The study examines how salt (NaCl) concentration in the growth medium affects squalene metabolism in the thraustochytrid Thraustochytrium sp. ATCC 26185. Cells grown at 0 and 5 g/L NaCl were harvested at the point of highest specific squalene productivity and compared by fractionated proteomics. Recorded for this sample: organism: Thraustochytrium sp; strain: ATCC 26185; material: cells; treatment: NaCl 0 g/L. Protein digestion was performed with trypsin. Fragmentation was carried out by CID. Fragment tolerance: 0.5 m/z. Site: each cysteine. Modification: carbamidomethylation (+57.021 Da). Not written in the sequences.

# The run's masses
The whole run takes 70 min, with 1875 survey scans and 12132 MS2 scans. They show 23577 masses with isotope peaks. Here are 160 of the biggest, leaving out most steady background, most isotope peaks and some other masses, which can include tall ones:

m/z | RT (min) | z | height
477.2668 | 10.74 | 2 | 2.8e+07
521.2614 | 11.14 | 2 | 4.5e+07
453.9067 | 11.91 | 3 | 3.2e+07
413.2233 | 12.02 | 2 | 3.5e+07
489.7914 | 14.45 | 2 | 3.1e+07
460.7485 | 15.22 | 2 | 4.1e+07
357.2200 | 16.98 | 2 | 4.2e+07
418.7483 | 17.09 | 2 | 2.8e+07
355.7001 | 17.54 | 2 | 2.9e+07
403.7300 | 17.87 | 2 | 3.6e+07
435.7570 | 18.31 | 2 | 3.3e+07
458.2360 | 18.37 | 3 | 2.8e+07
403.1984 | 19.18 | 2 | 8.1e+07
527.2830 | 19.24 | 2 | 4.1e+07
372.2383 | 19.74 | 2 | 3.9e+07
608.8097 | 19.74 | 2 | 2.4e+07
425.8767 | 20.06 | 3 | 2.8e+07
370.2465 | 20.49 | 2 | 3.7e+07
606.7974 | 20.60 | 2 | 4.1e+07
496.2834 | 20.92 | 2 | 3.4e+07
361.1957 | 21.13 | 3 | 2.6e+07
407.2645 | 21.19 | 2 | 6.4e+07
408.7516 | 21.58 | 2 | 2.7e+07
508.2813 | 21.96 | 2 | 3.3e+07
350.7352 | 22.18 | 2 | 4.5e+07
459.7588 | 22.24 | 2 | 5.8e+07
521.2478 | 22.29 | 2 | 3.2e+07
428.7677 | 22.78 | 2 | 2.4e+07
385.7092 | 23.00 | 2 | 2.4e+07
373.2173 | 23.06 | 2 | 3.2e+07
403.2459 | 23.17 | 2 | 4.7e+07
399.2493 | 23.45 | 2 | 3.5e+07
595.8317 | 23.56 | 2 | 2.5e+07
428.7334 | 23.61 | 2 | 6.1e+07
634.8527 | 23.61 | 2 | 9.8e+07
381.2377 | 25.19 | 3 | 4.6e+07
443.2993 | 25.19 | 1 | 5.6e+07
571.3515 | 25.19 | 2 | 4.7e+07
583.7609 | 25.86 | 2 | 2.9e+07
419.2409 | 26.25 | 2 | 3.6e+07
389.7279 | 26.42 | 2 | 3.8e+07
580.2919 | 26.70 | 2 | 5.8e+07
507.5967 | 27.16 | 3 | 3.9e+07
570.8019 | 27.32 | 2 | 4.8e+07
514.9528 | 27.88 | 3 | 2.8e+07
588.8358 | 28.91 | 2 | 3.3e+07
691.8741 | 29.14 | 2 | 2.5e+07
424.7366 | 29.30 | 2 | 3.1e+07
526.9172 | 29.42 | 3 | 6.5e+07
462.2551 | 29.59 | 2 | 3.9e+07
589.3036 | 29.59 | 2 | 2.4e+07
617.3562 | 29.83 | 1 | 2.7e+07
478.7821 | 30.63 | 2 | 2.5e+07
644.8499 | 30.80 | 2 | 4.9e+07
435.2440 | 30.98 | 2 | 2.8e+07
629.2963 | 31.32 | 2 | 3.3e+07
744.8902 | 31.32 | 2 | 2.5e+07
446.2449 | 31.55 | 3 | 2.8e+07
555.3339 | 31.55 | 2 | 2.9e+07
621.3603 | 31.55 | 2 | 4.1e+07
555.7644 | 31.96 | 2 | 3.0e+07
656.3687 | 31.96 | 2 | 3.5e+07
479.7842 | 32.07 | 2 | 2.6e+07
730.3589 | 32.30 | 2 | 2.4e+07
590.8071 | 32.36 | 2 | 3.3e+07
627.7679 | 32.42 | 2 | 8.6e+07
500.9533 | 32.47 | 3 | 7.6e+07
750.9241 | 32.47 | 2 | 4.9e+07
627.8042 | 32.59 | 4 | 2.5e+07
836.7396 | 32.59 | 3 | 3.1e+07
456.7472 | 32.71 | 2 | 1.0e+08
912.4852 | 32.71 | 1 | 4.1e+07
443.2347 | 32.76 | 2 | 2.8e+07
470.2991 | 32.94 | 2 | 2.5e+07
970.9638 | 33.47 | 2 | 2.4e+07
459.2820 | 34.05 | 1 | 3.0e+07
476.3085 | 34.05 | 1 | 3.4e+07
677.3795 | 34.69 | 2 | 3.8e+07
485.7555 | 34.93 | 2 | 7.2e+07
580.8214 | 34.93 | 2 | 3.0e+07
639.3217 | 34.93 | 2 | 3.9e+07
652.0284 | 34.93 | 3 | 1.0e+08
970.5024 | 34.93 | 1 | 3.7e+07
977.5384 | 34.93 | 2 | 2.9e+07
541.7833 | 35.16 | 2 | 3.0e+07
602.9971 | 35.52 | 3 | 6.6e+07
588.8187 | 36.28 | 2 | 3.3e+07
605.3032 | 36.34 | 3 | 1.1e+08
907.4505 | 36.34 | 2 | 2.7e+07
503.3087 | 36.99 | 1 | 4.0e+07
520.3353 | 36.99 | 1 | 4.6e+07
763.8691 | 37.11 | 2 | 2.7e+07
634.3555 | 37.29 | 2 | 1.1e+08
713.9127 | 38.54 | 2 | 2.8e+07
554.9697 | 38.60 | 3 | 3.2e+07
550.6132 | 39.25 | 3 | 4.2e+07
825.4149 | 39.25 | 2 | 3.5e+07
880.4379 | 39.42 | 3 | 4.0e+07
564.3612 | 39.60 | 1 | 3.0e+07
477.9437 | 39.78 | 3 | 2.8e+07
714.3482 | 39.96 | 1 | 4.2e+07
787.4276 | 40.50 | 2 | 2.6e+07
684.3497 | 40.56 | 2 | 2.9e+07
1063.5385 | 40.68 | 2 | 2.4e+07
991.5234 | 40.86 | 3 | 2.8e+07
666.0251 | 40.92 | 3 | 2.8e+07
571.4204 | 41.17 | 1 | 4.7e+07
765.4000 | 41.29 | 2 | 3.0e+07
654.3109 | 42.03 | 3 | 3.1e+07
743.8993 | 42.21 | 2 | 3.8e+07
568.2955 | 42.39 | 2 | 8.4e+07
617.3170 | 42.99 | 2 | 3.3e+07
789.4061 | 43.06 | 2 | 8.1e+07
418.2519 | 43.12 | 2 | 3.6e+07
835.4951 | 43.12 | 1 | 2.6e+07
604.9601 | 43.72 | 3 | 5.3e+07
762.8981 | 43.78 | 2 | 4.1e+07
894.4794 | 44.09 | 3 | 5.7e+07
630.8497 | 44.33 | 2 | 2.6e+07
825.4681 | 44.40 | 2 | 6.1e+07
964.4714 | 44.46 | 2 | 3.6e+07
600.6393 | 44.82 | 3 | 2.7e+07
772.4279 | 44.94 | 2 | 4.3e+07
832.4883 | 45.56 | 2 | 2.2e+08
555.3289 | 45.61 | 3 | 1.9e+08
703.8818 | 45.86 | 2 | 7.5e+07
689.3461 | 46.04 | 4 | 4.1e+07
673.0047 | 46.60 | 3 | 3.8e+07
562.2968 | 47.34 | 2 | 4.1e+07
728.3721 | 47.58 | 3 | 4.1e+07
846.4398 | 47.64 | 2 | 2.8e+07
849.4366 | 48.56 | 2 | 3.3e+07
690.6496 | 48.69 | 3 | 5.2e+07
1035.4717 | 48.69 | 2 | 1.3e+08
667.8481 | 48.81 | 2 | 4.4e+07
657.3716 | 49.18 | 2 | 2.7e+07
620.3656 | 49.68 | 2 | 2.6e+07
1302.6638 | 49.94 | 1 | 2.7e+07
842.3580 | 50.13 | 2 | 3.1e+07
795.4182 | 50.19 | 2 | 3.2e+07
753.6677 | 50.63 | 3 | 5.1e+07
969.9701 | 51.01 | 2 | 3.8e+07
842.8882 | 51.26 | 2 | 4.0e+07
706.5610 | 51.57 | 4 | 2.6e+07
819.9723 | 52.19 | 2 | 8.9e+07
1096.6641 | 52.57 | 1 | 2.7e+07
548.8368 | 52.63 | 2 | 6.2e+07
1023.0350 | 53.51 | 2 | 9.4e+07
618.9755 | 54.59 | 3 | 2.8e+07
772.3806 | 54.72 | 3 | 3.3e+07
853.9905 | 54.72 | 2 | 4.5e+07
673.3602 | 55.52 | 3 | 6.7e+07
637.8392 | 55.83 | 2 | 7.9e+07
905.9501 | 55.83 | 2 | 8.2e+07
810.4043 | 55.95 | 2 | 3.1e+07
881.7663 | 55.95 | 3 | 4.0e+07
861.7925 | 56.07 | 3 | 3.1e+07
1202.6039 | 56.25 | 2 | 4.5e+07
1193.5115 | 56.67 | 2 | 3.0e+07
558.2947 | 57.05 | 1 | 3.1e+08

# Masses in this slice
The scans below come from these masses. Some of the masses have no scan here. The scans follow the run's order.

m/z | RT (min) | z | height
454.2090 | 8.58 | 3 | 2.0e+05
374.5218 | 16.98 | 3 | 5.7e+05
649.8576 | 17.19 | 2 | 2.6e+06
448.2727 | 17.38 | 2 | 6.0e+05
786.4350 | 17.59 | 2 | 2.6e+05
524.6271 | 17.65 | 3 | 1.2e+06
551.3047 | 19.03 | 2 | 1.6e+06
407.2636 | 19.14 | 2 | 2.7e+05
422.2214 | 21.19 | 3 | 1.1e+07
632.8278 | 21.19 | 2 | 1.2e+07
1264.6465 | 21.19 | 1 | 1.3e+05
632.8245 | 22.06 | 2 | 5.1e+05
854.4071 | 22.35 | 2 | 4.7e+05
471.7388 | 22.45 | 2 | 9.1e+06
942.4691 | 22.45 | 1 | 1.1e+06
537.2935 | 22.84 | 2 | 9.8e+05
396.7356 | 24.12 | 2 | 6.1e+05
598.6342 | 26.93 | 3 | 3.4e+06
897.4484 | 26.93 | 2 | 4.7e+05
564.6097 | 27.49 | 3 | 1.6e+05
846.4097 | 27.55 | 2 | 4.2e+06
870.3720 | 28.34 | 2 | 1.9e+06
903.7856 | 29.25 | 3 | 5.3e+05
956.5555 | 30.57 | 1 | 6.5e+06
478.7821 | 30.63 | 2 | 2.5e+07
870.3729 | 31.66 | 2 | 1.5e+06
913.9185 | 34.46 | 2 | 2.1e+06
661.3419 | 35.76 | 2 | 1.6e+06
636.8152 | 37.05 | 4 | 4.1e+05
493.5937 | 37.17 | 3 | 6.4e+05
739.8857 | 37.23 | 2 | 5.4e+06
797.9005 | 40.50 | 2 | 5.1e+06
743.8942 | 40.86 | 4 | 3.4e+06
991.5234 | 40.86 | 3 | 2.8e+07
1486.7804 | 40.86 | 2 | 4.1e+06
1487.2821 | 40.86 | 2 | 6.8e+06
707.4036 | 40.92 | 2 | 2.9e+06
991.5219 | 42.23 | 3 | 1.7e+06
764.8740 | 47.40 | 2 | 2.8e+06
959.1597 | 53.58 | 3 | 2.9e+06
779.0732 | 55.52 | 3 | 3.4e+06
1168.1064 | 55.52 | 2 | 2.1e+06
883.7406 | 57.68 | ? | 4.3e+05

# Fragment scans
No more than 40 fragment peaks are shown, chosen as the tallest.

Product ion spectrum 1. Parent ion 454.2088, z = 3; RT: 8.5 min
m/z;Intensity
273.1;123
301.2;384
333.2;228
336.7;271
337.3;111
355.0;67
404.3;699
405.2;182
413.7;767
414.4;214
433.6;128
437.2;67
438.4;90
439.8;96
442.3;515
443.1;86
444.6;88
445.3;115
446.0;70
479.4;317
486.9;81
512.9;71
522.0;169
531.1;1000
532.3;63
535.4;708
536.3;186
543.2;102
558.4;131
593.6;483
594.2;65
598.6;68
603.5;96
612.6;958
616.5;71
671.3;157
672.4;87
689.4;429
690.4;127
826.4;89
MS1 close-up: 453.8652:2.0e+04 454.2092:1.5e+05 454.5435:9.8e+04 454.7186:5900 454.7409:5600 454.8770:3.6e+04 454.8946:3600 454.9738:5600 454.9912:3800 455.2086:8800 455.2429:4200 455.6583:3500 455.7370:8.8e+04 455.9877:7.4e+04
Leading candidate: HYASTEHMAGTR
Estimated confidence: 99%
Alternative assignments: -
Annotated peaks:
ion	m/z
y3	333.2
y4	404.3
y5	535.4
y10^2+	531.1
y11^2+	612.6
b2	301.2
b6	689.4
b7	826.4
b7^2+	413.7
b8^2+	479.4
b10^2+	543.2
b11^2+	593.6
y10-H2O^2+	522.0
y11-H2O^2+	603.5
b6-H2O	671.3
y4 isotope	405.2
y5 isotope	536.3
b6 isotope	690.4

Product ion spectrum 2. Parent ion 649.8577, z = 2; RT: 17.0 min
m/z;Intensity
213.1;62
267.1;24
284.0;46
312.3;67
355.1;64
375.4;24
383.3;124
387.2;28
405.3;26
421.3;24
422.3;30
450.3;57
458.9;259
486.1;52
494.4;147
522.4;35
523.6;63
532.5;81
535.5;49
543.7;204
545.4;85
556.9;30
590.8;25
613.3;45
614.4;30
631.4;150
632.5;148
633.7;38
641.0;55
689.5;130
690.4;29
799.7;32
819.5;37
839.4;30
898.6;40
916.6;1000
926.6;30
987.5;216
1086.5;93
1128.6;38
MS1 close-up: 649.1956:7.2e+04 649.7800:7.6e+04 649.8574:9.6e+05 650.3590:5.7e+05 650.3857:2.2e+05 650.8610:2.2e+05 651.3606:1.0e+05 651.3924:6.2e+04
Leading candidate: VLVAPGNGGTAASGK
Estimated confidence: 90%
Alternative assignments: -
Annotated peaks:
ion	m/z
y10	819.5
y11	916.6
y11^2+	458.9
y12	987.5
y12^2+	494.4
y13	1086.5
y13^2+	543.7
b2	213.1
b3	312.3
b4	383.3
y11-H2O	898.6
precursor-H2O^2+	641.0

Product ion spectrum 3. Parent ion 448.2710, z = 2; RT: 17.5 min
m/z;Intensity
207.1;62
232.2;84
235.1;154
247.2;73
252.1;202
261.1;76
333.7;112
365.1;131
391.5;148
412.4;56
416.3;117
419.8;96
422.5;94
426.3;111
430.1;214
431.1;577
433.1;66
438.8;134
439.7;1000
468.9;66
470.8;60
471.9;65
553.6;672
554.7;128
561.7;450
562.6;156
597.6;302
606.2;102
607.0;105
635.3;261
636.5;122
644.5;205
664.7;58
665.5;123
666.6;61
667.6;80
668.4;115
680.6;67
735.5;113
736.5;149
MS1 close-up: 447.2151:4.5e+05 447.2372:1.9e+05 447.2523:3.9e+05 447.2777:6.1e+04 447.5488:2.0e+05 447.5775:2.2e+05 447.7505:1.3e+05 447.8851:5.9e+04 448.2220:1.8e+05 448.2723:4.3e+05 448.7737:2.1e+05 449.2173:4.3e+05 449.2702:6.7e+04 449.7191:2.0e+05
Leading candidate: NHLTLGIK
Estimated confidence: 75%
Alternative assignments: -
Annotated peaks:
ion	m/z
y4	430.1
y6	644.5
y7^2+	391.5
b2	252.1
b3	365.1
y4-H2O	412.4
b2-NH3	235.1
precursor-H2O^2+	439.7

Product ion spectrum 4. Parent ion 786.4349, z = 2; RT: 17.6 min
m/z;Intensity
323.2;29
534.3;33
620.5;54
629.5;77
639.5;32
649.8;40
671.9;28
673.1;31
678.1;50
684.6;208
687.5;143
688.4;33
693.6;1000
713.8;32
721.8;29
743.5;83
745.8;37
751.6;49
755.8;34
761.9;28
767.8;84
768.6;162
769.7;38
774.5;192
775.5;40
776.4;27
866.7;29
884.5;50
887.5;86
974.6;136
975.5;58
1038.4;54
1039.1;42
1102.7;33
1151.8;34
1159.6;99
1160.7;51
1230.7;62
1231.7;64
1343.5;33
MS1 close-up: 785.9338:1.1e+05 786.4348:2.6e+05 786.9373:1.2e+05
Leading candidate: KVIAGQSLSPSEQAR selected as M+1
Estimated confidence: 99%
Alternative assignments: -
Annotated peaks:
ion	m/z
y6	687.5
y7	774.5
y8	887.5
y9	974.6
y10	1102.7
y11	1159.6
y12	1230.7
b7	684.6
b9	884.5
b9-H2O	866.7
y6 isotope	688.4
y7 isotope	775.5
y9 isotope	975.5
y11 isotope	1160.7

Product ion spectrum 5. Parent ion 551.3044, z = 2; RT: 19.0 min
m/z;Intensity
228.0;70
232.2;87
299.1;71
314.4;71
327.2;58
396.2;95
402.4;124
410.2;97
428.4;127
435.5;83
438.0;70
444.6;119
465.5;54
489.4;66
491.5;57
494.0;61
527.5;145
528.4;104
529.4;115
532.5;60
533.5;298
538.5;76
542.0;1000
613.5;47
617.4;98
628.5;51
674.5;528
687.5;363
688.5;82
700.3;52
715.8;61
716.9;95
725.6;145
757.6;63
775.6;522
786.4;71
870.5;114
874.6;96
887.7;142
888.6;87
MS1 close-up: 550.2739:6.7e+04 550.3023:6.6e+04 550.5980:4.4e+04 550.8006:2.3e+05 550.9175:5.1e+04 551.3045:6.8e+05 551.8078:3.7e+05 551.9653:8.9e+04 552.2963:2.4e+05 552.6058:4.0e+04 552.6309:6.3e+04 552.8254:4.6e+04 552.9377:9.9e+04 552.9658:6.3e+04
Leading candidate: AGVVTGAGSGIGR
Estimated confidence: 99%
Alternative assignments: -
Annotated peaks:
ion	m/z
y2	232.2
y4	402.4
y5	489.4
y7	617.4
y8	674.5
y9	775.6
y10	874.6
y10^2+	438.0
b3	228.0
b5	428.4
b8	613.5
b9	700.3
b11	870.5
y6-NH3	529.4
b5-H2O	410.2
b7-H2O	538.5
precursor-H2O^2+	542.0

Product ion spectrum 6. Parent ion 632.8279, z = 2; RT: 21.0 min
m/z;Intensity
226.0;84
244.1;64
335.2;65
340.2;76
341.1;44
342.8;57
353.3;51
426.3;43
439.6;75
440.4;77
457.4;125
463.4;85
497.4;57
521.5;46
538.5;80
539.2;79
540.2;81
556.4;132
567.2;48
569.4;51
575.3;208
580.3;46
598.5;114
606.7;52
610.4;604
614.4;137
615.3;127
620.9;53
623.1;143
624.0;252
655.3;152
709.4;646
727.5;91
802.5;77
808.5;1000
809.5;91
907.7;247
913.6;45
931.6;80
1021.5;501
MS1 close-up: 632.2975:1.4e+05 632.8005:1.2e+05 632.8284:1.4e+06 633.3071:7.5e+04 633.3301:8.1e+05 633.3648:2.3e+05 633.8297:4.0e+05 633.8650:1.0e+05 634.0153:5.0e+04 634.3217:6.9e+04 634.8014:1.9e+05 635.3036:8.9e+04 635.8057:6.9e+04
Leading candidate: DKNVVVFQCR
Estimated confidence: 99%
Alternative assignments: -
Annotated peaks:
ion	m/z
y2	335.2
y3	463.4
y4	610.4
y5	709.4
y6	808.5
y7	907.7
y8	1021.5
y9^2+	575.3
b2	244.1
b4	457.4
b5	556.4
b6	655.3
b7	802.5
b2-H2O	226.0
b3-H2O	340.2
b4-NH3	440.4
b5-H2O	538.5
b5-NH3	539.2
b8-NH3	913.6
precursor-H2O^2+	624.0
y6 isotope	809.5

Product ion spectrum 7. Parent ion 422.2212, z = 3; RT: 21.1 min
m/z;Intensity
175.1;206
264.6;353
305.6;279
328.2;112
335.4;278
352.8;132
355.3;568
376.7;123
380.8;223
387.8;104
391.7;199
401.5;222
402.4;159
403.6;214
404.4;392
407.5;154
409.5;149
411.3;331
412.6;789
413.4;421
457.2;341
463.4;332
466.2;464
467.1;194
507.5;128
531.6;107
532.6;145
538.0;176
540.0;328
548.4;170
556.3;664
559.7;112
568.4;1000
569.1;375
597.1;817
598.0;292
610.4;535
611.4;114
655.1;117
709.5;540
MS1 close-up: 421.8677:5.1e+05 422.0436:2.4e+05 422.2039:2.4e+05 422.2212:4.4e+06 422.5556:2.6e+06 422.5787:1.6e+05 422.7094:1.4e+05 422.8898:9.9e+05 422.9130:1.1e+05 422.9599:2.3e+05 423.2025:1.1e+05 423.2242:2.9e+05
The same neutral mass as scan 6, at another charge and at about the same time. Recurring here: that scan's b5, y2, y3, y4 and y5.
Leading candidate: DKNVVVFQCR
Estimated confidence: 99%
Alternative assignments: -
Annotated peaks:
ion	m/z
y1	175.1
y2	335.4
y3	463.4
y4	610.4
y5	709.5
y5^2+	355.3
b5	556.3
b8^2+	466.2
b4 or b8-H2O^2+	457.2
y4 isotope	611.4

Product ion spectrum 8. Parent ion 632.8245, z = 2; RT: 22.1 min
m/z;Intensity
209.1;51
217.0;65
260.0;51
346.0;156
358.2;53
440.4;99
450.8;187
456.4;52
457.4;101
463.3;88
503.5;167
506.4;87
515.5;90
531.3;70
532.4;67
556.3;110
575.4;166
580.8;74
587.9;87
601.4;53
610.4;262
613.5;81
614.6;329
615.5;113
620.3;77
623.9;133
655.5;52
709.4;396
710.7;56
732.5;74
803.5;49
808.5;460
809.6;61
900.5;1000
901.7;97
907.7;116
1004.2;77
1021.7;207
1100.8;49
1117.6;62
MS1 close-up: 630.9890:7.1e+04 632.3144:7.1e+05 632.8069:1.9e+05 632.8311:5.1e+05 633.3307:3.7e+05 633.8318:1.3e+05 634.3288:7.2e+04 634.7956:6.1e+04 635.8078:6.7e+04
Same precursor as scan 6. Recurring here: that scan's b6, y3, y4, y5, y6, y7, y8 and y9^2+.
Leading candidate: DKNVVVFQCR
Estimated confidence: 99%
Alternative assignments: -
Annotated peaks:
ion	m/z
y3	463.3
y4	610.4
y5	709.4
y6	808.5
y7	907.7
y8	1021.7
y9^2+	575.4
b3	358.2
b4	457.4
b5	556.3
b6	655.5
b4-NH3	440.4
precursor-H2O^2+	623.9
y6 isotope	809.6

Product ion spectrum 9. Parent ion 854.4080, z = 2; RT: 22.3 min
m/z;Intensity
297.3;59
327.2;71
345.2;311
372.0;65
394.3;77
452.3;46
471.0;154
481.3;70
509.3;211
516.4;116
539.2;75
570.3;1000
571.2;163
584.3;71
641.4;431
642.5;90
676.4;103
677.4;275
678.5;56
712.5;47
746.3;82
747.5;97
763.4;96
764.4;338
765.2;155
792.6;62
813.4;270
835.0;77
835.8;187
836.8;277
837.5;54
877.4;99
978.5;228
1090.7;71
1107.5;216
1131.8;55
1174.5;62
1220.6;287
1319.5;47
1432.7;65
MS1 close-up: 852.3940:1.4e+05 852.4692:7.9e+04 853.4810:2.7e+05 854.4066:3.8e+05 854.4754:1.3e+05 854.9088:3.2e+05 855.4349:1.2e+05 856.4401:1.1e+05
Leading candidate: QM[Oxidation]IVIETNSCPSGQK
Estimated confidence: 99%
Alternative assignments: -
Annotated peaks:
ion	m/z
y5	516.4
y6	676.4
y7	763.4
y8	877.4
y9	978.5
y10	1107.5
y11	1220.6
y12	1319.5
y13	1432.7
y7-NH3	746.3
b5-NH3	584.3
b6-H2O	712.5
b7-H2O	813.4
b10-H2O	1174.5

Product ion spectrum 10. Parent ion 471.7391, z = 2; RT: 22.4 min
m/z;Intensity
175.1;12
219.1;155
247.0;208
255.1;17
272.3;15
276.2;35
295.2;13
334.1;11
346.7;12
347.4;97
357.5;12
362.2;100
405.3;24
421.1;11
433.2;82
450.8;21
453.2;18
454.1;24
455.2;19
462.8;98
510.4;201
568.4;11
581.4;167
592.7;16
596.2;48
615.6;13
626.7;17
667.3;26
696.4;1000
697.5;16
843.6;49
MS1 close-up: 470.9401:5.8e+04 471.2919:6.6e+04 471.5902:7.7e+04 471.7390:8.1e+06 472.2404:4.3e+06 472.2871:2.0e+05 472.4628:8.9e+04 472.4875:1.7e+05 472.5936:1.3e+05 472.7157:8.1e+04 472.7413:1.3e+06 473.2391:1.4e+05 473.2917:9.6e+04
Leading candidate: VFDAYATR
Estimated confidence: 99%
Alternative assignments: -
Annotated peaks:
ion	m/z
y2	276.2
y3	347.4
y4	510.4
y5	581.4
y6	696.4
y7	843.6
b2	247.0
b3	362.2
b4	433.2
b5	596.2
b6	667.3
a2	219.1
a4	405.3
precursor-H2O^2+	462.8
y6 isotope	697.5

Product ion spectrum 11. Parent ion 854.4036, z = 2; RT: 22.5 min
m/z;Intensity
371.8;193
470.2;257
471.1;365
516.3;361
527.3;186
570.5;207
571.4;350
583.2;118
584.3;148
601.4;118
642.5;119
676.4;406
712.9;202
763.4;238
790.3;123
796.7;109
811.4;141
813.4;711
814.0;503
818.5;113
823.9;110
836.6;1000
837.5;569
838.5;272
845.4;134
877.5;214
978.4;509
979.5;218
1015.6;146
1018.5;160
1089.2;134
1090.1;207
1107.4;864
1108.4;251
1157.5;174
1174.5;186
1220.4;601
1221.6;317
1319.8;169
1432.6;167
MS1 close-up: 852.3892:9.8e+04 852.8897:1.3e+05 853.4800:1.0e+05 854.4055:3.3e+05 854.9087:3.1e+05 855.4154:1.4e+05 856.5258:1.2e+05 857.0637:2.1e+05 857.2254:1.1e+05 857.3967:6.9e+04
Same precursor as scan 9 and at about the same time. Shared peaks include scan 9's y6, y7, y8, y9, y10, y11, y12 and y13.
Leading candidate: QM[Oxidation]IVIETNSCPSGQK
Estimated confidence: 99%
Alternative assignments: -
Annotated peaks:
ion	m/z
y5	516.3
y6	676.4
y7	763.4
y8	877.5
y9	978.4
y10	1107.4
y11	1220.4
y12	1319.8
y13	1432.6
y14^2+	790.3
b5	601.4
b4-H2O	470.2
b5-NH3	584.3
b7-H2O	813.4
b9-NH3	1015.6
precursor-H2O^2+	845.4
y9 isotope	979.5
y10 isotope	1108.4
y11 isotope	1221.6

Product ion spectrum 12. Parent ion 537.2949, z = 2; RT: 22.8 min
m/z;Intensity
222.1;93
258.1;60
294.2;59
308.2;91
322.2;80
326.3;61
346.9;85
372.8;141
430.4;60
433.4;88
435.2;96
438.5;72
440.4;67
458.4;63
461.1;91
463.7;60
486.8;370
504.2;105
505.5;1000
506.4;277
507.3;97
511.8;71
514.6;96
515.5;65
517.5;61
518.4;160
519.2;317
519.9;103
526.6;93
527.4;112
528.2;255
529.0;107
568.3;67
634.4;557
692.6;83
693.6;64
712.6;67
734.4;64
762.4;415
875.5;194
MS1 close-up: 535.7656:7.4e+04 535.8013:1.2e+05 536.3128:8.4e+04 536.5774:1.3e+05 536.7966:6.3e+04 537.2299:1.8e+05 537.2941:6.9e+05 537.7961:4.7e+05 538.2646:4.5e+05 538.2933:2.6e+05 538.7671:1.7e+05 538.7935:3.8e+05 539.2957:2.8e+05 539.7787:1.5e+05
Leading candidate: TPLQQAIM[Oxidation]R
Estimated confidence: 99%
Alternative assignments: -
Annotated peaks:
ion	m/z
y2	322.2
y3	435.2
y5	634.4
y6	762.4
y7	875.5
y7^2+	438.5
y8^2+	486.8
b4	440.4
b5	568.3
b3-H2O	294.2
b7-H2O	734.4
precursor-H2O^2+	528.2

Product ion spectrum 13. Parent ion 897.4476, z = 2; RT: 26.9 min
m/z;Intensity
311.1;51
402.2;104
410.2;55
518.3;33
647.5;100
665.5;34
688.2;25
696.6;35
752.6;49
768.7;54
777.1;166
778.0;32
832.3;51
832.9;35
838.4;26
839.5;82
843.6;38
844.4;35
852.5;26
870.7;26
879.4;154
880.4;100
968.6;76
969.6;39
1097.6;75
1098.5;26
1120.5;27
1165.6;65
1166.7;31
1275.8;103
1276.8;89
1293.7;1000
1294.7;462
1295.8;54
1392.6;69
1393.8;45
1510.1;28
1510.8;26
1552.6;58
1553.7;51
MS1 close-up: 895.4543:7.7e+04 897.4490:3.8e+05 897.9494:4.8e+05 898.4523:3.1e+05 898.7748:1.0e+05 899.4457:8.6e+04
Leading candidate: IQCVPVEESSFTNRK
Estimated confidence: 99%
Alternative assignments: -
Annotated peaks:
ion	m/z
y4	518.3
y5	665.5
y6	752.6
y7	839.5
y8	968.6
y9	1097.6
y11	1293.7
y12	1392.6
y13^2+	777.1
b3	402.2
y11-H2O	1275.8
y11^2+ or y5-H2O	647.5
y8 isotope	969.6
y9 isotope	1098.5
y11 isotope	1294.7
y12 isotope	1393.8

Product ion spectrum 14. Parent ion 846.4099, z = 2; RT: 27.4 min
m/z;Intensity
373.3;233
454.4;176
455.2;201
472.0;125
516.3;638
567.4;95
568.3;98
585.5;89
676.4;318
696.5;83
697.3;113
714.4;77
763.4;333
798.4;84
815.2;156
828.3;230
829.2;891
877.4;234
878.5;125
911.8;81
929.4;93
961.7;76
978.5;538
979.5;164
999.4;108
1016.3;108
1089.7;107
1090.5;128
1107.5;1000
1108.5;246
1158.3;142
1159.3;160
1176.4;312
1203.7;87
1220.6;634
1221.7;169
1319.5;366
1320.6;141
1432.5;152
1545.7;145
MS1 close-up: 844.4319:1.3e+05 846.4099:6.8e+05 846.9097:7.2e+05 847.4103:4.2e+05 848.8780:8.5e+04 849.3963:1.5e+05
Against scan 11, this peptide measures about 15.99 Da lighter. The peaks in common include scan 11's y6, y7, y8, y9, y10, y11, y12 and y13. Moved by the same mass: scan 11's b5 to 585.5.
Leading candidate: QMIVIETNSCPSGQK
Estimated confidence: 99%
Alternative assignments: -
Annotated peaks:
ion	m/z
y5	516.3
y6	676.4
y7	763.4
y8	877.4
y9	978.5
y10	1107.5
y11	1220.6
y12	1319.5
y13	1432.5
b3	373.3
b4	472.0
b5	585.5
b6	714.4
b7	815.2
b8	929.4
b10	1176.4
b14	1545.7
y9-NH3	961.7
y10-NH3	1090.5
y11-NH3	1203.7
b4-H2O	454.4
b4-NH3	455.2
b5-H2O	567.4
b5-NH3	568.3
b6-H2O	696.5
b6-NH3	697.3
b7-NH3	798.4
b9-NH3	999.4
y8 isotope	878.5
y9 isotope	979.5
y10 isotope	1108.5
y11 isotope	1221.7
y12 isotope	1320.6

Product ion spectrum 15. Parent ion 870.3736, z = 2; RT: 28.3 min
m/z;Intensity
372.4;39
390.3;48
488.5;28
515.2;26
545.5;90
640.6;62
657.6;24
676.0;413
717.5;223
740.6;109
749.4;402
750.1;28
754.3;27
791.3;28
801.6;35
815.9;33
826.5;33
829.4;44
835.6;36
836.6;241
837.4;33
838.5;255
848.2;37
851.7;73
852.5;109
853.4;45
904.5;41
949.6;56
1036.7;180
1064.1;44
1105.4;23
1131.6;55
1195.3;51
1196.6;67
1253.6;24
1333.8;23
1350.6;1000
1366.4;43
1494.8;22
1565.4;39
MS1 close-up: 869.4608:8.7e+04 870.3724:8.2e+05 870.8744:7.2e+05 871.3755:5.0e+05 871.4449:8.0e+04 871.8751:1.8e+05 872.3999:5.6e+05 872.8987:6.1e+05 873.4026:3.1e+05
Leading candidate: LEM[Oxidation]PGCSLCMGNQAR
Estimated confidence: 99%
Alternative assignments: -
Annotated peaks:
ion	m/z
y4	488.5
y5	545.5
y7	836.6
y8	949.6
y9	1036.7
y10	1196.6
y11	1253.6
y12	1350.6
y12^2+	676.0
y13^2+	749.4
b3	390.3
b7	791.3
b8	904.5
b12	1366.4
b13	1494.8
y13-H2O^2+	740.6
b3-H2O	372.4
y7 isotope	837.4

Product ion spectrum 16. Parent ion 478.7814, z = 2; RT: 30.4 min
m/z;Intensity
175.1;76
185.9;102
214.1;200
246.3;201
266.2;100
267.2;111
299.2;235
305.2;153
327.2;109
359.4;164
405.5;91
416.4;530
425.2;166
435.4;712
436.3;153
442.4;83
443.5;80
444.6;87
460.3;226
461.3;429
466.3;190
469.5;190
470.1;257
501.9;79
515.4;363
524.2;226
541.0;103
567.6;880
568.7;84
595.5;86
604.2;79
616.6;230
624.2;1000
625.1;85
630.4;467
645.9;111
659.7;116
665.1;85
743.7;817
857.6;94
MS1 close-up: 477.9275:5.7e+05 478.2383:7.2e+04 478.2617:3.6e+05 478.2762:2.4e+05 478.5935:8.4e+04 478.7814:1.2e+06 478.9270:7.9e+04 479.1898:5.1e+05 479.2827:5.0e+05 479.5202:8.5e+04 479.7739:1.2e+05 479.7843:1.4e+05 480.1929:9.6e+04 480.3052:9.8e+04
Leading candidate: VNLDVGLAR
Estimated confidence: 99%
Alternative assignments: -
Annotated peaks:
ion	m/z
y1	175.1
y2	246.3
y3	359.4
y4	416.4
y5	515.4
y6	630.4
y7	743.7
y8	857.6
b2	214.1
b3	327.2
b4	442.4
b4-NH3	425.2
a3	299.2
precursor-H2O^2+	470.1

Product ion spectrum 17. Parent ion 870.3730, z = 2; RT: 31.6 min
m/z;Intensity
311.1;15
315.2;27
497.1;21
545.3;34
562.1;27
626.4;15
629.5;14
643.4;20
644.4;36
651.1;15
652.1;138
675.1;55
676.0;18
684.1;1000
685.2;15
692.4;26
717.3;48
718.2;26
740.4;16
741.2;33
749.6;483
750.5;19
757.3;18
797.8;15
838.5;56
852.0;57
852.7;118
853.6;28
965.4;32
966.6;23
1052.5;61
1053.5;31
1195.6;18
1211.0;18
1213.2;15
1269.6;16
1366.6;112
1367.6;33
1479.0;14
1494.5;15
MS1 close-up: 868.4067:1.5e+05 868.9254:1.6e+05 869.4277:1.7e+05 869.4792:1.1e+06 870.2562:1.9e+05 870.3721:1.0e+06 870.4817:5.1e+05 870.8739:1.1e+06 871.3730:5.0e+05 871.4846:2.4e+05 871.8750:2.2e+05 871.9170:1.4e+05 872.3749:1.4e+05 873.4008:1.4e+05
Leading candidate: LEMPGCSLCM[Oxidation]GNQAR
Estimated confidence: 99%
Alternative assignments: -
Annotated peaks:
ion	m/z
y5	545.3
y6	692.4
y8	965.4
y9	1052.5
y12^2+	684.1
y13^2+	749.6
y12 or b12	1366.6
y8 isotope	966.6
y9 isotope	1053.5

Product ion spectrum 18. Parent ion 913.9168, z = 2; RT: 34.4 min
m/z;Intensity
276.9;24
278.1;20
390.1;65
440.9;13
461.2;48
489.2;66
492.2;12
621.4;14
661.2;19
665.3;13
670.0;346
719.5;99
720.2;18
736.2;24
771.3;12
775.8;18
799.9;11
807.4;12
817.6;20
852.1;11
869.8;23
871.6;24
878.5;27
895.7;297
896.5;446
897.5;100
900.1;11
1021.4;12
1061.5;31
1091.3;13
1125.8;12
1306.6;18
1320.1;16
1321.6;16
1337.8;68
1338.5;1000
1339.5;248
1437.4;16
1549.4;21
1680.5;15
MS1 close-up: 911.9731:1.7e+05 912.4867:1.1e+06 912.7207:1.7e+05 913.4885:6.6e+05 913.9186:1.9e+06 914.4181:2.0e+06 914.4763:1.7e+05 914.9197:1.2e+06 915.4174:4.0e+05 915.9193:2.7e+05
Leading candidate: LYLVPCNCASQQDMK
Estimated confidence: 99%
Alternative assignments: -
Annotated peaks:
ion	m/z
y6	736.2
y11	1338.5
y11^2+	670.0
y12^2+	719.5
b2	276.9
b3	390.1
b4	489.2
b13	1549.4
a4	461.2
y11 isotope	1339.5

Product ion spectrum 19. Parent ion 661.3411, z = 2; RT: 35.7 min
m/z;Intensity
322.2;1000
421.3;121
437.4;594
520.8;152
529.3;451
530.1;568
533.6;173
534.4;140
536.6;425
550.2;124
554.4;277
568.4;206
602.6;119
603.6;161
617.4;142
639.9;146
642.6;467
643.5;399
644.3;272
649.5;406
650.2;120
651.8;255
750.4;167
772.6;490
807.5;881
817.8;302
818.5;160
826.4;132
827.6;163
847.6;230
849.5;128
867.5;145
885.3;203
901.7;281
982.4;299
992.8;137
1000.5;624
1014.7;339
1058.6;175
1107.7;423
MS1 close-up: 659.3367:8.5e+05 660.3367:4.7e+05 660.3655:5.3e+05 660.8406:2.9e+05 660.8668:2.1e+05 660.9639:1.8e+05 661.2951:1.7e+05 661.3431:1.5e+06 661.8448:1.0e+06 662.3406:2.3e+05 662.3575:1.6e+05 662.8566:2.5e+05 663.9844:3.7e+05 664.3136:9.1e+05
Leading candidate: LTDGQGTLVDFR
Estimated confidence: 99%
Alternative assignments: -
Annotated peaks:
ion	m/z
y2	322.2
y3	437.4
y4	536.6
y5	649.5
y6	750.4
y7	807.5
y9	992.8
y10	1107.7
b9	885.3
b10	1000.5
b9-H2O	867.5
b10-H2O	982.4
b6-H2O or y10^2+	554.4

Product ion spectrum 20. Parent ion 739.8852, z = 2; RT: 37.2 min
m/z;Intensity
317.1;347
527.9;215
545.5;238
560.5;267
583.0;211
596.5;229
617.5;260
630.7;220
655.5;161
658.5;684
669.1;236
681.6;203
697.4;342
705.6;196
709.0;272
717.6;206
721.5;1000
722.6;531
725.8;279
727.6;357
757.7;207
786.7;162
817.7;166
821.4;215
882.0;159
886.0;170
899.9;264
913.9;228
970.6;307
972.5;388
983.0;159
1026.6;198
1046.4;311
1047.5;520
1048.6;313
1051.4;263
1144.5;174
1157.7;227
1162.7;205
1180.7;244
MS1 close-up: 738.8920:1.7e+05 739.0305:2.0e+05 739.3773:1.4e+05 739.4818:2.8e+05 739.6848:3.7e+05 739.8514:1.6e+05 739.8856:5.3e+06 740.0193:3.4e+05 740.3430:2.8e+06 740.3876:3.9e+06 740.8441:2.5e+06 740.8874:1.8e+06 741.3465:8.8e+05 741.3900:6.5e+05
Leading candidate: GTYNASQVLEVAAR
Estimated confidence: 95%
Alternative assignments: -
Annotated peaks:
ion	m/z
y3	317.1
y5	545.5
y6	658.5
y7	757.7
y9	972.5
y11	1157.7
b8	821.4
b11	1162.7
y10-NH3	1026.6

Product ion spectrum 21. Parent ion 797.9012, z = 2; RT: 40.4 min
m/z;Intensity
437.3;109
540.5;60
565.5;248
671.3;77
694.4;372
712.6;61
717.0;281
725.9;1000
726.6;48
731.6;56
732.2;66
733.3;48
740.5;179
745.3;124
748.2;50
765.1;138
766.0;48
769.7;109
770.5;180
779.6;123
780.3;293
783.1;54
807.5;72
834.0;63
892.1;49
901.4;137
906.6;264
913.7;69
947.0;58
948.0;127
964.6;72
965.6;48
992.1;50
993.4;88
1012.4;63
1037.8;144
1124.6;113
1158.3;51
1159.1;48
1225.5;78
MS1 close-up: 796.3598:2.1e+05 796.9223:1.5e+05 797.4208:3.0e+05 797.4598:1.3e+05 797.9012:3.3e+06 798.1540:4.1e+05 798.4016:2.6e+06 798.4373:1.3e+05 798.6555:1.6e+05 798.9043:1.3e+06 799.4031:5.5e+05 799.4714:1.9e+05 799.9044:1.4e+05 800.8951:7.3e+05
Leading candidate: GSPQTSMVLEQYVR
Estimated confidence: 99%
Alternative assignments: -
Annotated peaks:
ion	m/z
y3	437.3
y4	565.5
y5	694.4
y6	807.5
y7	906.6
y8	1037.8
y9	1124.6
y10	1225.5
y12^2+	725.9
y13^2+	769.7
b9	901.4
y12-H2O^2+	717.0
b6-H2O	540.5
b7-H2O	671.3
b8-H2O	770.5
b10-H2O	1012.4

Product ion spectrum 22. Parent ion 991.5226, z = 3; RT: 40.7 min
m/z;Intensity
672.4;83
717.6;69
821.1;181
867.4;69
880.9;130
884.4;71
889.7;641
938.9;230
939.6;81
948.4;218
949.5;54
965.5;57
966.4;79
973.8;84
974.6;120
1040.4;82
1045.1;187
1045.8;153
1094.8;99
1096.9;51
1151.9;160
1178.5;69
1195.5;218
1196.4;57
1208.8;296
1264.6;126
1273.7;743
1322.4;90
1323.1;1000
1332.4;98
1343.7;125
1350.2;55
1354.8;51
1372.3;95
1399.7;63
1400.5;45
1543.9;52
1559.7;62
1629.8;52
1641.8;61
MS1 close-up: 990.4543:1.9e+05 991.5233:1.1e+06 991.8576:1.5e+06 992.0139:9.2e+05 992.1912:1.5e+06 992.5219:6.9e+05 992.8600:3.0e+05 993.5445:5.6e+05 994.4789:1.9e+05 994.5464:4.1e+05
Leading candidate: SAAVVENNVVLVHPTVGPTQQDDISGAVR
Estimated confidence: 99%
Alternative assignments: -
Annotated peaks:
ion	m/z
y13	1343.7
y13^2+	672.4
y15	1543.9
y16^2+	821.1
y17^2+	889.7
y20^2+	1045.1
y21^2+	1094.8
y22^2+	1151.9
y23^2+	1208.8
y25^2+	1323.1
y26^2+	1372.3
b9	884.4
b12	1195.5
b13	1332.4
b16	1629.8
b27^2+	1350.2
b28^2+	1399.7
b9-NH3	867.4
b10-H2O	965.5
b10-NH3	966.4
b12-NH3	1178.5
y17-NH3^2+ or y17-H2O^2+	880.9
y18^2+ or y27^3+	938.9
y24-NH3^2+ or y24-H2O^2+	1264.6
b12 isotope	1196.4

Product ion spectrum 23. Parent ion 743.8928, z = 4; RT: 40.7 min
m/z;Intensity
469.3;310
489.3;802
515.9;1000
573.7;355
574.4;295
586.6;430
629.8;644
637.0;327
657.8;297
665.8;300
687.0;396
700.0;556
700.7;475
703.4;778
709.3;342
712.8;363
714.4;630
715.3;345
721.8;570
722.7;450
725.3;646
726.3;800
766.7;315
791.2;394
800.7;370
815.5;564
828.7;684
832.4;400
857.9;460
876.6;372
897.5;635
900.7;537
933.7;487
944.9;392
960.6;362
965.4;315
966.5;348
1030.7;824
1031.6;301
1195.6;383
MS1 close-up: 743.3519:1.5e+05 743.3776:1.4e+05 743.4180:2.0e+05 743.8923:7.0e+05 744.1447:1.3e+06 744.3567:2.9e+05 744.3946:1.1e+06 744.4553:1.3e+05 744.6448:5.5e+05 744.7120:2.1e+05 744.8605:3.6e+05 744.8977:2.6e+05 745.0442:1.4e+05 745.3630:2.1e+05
Leading candidate: SAAVVENNVVLVHPTVGPTQQDDISGAVR
Estimated confidence: 90%
Alternative assignments: -
Annotated peaks:
ion	m/z
y5	489.3
y8	832.4
y9	960.6
y14^2+	721.8
b12	1195.6
b16^2+	815.5

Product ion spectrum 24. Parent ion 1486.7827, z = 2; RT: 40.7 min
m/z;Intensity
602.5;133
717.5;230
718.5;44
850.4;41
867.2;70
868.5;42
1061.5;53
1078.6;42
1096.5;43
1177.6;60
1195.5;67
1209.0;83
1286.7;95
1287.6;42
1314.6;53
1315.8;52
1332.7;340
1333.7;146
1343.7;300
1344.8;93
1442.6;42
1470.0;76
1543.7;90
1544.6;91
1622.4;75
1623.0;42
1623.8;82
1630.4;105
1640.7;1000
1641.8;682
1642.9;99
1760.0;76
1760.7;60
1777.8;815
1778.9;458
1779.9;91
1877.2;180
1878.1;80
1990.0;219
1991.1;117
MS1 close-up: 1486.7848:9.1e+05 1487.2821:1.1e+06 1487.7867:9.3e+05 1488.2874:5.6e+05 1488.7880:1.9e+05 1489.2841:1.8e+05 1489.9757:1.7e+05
The same neutral mass as scan 22, at another charge and at about the same time. Shared peaks include that scan's b12, b13, y13, y15 and y23^2+.
Leading candidate: SAAVVENNVVLVHPTVGPTQQDDISGAVR
Estimated confidence: 90%
Alternative assignments: -
Annotated peaks:
ion	m/z
y6	602.5
y7	717.5
y12	1286.7
y13	1343.7
y14	1442.6
y15	1543.7
y16	1640.7
y17	1777.8
y18	1877.2
y19	1990.0
y23^2+	1209.0
b11	1096.5
b12	1195.5
b13	1332.7
y16-H2O	1623.0
y16-NH3	1623.8
y17-H2O	1760.0
y17-NH3	1760.7
b9-NH3	867.2
b11-H2O	1078.6
b12-H2O	1177.6
y7 isotope	718.5
y12 isotope	1287.6
b13 isotope	1333.7
y13 isotope	1344.8
y15 isotope	1544.6
y16 isotope	1641.8
y17 isotope	1778.9
y18 isotope	1878.1
y19 isotope	1991.1

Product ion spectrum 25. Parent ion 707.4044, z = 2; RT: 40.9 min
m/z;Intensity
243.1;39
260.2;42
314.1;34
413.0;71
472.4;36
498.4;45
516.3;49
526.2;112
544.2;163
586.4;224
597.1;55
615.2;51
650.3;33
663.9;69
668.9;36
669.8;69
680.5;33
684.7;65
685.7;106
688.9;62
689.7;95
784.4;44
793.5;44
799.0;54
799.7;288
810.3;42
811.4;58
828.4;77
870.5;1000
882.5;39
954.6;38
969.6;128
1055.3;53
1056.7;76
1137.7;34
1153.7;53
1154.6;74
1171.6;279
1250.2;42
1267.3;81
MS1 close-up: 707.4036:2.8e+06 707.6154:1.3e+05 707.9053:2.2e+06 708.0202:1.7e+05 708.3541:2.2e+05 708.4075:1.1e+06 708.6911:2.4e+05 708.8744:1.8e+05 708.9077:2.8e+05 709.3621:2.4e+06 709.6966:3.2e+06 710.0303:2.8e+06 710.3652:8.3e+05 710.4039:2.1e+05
Leading candidate: IEDSVANVNLVLK
Estimated confidence: 99%
Alternative assignments: -
Annotated peaks:
ion	m/z
y2	260.2
y4	472.4
y5	586.4
y6	685.7
y7	799.7
y8	870.5
y9	969.6
y10	1056.7
y11	1171.6
b5	544.2
b6	615.2
b8	828.4
y11-H2O	1153.7
b5-H2O	526.2
b8-H2O	810.3
b8-NH3	811.4
b11-NH3	1137.7
a5	516.3

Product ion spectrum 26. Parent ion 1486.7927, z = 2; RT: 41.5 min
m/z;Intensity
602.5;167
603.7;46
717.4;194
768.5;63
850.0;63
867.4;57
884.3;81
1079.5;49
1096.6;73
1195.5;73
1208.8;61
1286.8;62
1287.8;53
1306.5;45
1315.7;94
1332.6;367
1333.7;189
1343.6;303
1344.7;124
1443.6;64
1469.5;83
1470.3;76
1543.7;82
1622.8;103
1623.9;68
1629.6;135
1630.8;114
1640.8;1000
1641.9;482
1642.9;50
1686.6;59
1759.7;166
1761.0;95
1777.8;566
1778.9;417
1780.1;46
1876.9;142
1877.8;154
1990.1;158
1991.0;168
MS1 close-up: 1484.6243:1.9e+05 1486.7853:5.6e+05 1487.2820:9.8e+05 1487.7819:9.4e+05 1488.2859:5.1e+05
The same precursor as scan 24. Recurring here: scan 24's y7, y13, y15, y16, y17, y18, y19 and y23^2+.
Leading candidate: SAAVVENNVVLVHPTVGPTQQDDISGAVR
Estimated confidence: 90%
Alternative assignments: -
Annotated peaks:
ion	m/z
y6	602.5
y7	717.4
y13	1343.6
y15	1543.7
y16	1640.8
y17	1777.8
y18	1876.9
y19	1990.1
y23^2+	1208.8
y28^2+	1443.6
b9	884.3
b11	1096.6
b12	1195.5
b13	1332.6
b16	1629.6
b17	1686.6
y16-H2O	1622.8
y17-H2O	1759.7
b8-NH3	768.5
b9-NH3	867.4
b11-NH3	1079.5
b13-NH3	1315.7
y6 isotope	603.7
b13 isotope	1333.7
y13 isotope	1344.7
b16 isotope	1630.8
y16 isotope	1641.9
y17 isotope	1778.9
y18 isotope	1877.8
y19 isotope	1991.0

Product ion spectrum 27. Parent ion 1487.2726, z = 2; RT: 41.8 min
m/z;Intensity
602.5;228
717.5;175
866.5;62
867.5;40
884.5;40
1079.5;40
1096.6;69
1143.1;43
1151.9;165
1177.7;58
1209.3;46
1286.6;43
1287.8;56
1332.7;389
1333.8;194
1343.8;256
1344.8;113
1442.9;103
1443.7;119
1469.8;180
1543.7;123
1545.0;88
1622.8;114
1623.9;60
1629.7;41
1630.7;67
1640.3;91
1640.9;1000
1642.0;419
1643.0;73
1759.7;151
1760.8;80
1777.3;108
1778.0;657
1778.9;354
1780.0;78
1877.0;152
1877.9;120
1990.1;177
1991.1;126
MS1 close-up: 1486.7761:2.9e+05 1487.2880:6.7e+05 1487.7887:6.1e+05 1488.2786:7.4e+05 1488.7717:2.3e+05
Leading candidate: SAAVVENNVVLVHPTVGPTQQDDISGAVR selected as M+1
Estimated confidence: 90%
Alternative assignments: -
Annotated peaks:
ion	m/z
y6	602.5
y7	717.5
y12	1286.6
y13	1343.8
y14	1442.9
y15	1543.7
y16	1640.9
y17	1778.0
y18	1877.0
y19	1990.1
y22^2+	1151.9
y28^2+	1443.7
b9	884.5
b11	1096.6
b13	1332.7
y16-H2O	1622.8
b9-H2O	866.5
b12-H2O	1177.7
b13 isotope	1333.8
y13 isotope	1344.8
y16 isotope	1642.0
y17 isotope	1778.9
y18 isotope	1877.9
y19 isotope	1991.1

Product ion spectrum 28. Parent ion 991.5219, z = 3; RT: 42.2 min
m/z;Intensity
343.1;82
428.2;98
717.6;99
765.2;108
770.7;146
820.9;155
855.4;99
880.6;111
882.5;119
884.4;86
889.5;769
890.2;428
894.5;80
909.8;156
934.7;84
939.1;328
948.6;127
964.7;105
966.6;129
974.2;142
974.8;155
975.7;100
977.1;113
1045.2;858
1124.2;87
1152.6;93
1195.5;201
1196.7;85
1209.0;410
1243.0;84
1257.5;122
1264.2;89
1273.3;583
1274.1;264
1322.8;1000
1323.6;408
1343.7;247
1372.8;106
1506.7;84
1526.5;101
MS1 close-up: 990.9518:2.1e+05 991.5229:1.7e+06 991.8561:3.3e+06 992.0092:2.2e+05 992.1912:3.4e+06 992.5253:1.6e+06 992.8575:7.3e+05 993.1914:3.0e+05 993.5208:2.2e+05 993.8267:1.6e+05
Same precursor as scan 22, but 2 min later. Shared peaks include that scan's b9, b12, y13, y16^2+, y17^2+, y20^2+, y23^2+ and y25^2+.
Leading candidate: SAAVVENNVVLVHPTVGPTQQDDISGAVR
Estimated confidence: 90%
Alternative assignments: -
Annotated peaks:
ion	m/z
y7	717.6
y13	1343.7
y16^2+	820.9
y17^2+	889.5
y20^2+	1045.2
y23^2+	1209.0
y24^2+	1273.3
y25^2+	1322.8
y25^3+	882.5
b5	428.2
b9	884.4
b12	1195.5
b24^2+	1243.0
y17-H2O^2+	880.6
y24-H2O^2+	1264.2
b10-NH3	966.6
y18^2+ or y27^3+	939.1
b12 isotope	1196.7

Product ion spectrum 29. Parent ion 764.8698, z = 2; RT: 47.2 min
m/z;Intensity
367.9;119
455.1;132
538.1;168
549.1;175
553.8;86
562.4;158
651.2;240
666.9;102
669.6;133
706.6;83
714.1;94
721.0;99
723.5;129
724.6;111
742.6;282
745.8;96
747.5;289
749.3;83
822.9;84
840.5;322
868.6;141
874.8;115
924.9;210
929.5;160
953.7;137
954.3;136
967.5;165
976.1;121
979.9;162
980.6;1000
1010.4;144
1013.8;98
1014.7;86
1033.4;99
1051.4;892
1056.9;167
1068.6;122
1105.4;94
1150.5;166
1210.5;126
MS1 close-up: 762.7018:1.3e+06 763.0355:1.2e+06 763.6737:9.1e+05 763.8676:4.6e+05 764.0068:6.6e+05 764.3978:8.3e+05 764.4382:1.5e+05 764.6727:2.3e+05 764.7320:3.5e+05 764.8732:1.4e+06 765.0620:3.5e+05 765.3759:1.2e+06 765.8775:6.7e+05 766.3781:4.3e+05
Leading candidate: unassigned

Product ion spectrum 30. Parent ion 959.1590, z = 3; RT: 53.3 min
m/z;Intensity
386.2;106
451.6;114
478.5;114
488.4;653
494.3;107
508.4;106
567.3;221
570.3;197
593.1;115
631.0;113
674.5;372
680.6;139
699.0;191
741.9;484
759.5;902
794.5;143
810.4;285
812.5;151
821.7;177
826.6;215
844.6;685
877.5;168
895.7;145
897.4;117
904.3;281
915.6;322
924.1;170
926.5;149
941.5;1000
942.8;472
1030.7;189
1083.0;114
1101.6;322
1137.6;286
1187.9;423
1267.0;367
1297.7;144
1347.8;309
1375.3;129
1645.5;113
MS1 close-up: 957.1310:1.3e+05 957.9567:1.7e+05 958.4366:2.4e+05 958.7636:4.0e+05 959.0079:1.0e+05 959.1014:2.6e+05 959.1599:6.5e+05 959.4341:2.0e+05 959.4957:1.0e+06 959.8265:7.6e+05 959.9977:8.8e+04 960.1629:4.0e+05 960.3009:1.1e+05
Leading candidate: no peptide assigned

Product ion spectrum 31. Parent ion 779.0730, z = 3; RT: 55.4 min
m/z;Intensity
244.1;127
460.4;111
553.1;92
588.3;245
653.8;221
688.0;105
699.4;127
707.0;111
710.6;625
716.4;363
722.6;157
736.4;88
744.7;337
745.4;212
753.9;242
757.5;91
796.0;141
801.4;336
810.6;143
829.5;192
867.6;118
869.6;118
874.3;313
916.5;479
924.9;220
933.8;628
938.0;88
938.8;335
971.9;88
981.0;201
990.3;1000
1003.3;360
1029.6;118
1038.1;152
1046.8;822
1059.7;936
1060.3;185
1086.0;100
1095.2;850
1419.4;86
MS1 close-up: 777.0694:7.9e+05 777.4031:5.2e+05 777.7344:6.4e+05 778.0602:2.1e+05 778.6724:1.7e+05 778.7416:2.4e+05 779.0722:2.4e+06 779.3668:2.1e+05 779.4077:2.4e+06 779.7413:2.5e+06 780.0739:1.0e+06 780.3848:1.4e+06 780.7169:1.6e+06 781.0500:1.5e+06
Leading candidate: DQIIQM[Oxidation]FREELSLQQEIAK
Estimated confidence: 99%
Alternative assignments: -
Annotated peaks:
ion	m/z
y4	460.4
y5	588.3
y6	716.4
y7	829.5
y8	916.5
y9	1029.6
y12^2+	722.6
y13^2+	796.0
y14^2+	869.6
y15^2+	933.8
y16^2+	990.3
y17^2+	1046.8
b2	244.1
b6	745.4
b10^2+	653.8
b11^2+	710.6
b12^2+	753.9
b13^2+	810.6
b14^2+	874.3
b15^2+	938.8
b16^2+	1003.3
b17^2+	1059.7
b18^2+	1095.2
y6-NH3	699.4
y16-H2O^2+	981.0
b13-H2O^2+	801.4
b18-H2O^2+	1086.0

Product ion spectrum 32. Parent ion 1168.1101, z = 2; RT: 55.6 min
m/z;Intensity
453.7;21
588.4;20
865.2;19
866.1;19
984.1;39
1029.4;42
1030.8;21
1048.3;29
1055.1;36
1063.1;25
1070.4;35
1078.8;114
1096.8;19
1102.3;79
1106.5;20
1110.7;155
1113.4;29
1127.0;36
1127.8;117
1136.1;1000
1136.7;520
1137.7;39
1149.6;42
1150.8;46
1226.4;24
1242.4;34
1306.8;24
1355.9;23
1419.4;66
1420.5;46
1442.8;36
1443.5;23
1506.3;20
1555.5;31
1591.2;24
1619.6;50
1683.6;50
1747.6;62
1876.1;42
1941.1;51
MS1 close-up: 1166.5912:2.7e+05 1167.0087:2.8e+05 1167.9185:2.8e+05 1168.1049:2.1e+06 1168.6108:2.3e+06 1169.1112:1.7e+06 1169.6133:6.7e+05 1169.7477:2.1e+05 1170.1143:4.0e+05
Leading candidate: DQIIQM[Oxidation]FREELSLQQEIAK
Estimated confidence: 99%
Alternative assignments: -
Annotated peaks:
ion	m/z
y9	1029.4
y12	1443.5
y18^2+	1110.7
b8	1048.3
b11	1419.4
b13	1619.6
b14	1747.6
b11 isotope	1420.5

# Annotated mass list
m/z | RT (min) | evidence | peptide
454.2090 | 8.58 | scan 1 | HYASTEHMAGTR
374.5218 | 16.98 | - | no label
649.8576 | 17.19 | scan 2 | VLVAPGNGGTAASGK
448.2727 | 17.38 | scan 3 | NHLTLGIK (uncertain)
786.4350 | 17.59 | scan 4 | KVIAGQSLSPSEQAR selected as M+1
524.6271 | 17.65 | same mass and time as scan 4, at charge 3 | KVIAGQSLSPSEQAR selected as M+1
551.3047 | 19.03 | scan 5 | AGVVTGAGSGIGR
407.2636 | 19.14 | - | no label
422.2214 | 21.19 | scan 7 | DKNVVVFQCR
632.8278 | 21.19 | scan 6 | DKNVVVFQCR
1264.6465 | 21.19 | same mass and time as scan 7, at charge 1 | DKNVVVFQCR
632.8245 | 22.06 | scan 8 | DKNVVVFQCR
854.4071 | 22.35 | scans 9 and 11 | QM[Oxidation]IVIETNSCPSGQK
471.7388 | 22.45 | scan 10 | VFDAYATR
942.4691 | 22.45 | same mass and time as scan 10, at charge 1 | VFDAYATR
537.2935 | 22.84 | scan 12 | TPLQQAIM[Oxidation]R
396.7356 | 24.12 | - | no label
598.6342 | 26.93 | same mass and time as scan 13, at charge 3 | IQCVPVEESSFTNRK
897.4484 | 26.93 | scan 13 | IQCVPVEESSFTNRK
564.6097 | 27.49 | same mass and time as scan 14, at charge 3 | QMIVIETNSCPSGQK
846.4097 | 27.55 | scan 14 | QMIVIETNSCPSGQK
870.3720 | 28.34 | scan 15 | LEM[Oxidation]PGCSLCMGNQAR
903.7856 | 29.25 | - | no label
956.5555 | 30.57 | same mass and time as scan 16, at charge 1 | VNLDVGLAR
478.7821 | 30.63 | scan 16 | VNLDVGLAR
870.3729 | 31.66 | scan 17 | LEMPGCSLCM[Oxidation]GNQAR
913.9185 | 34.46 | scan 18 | LYLVPCNCASQQDMK
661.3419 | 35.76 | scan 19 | LTDGQGTLVDFR
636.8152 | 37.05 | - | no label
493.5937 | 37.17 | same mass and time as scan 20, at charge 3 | GTYNASQVLEVAAR
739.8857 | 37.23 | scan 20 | GTYNASQVLEVAAR
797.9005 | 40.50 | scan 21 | GSPQTSMVLEQYVR
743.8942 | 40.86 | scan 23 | SAAVVENNVVLVHPTVGPTQQDDISGAVR
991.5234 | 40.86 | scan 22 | SAAVVENNVVLVHPTVGPTQQDDISGAVR
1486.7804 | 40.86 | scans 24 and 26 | SAAVVENNVVLVHPTVGPTQQDDISGAVR
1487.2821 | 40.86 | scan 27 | SAAVVENNVVLVHPTVGPTQQDDISGAVR selected as M+1
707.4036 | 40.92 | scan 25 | IEDSVANVNLVLK
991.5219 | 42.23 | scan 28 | SAAVVENNVVLVHPTVGPTQQDDISGAVR
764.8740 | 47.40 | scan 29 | no label
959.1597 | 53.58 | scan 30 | no label
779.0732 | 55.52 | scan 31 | DQIIQM[Oxidation]FREELSLQQEIAK
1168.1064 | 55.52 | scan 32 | DQIIQM[Oxidation]FREELSLQQEIAK
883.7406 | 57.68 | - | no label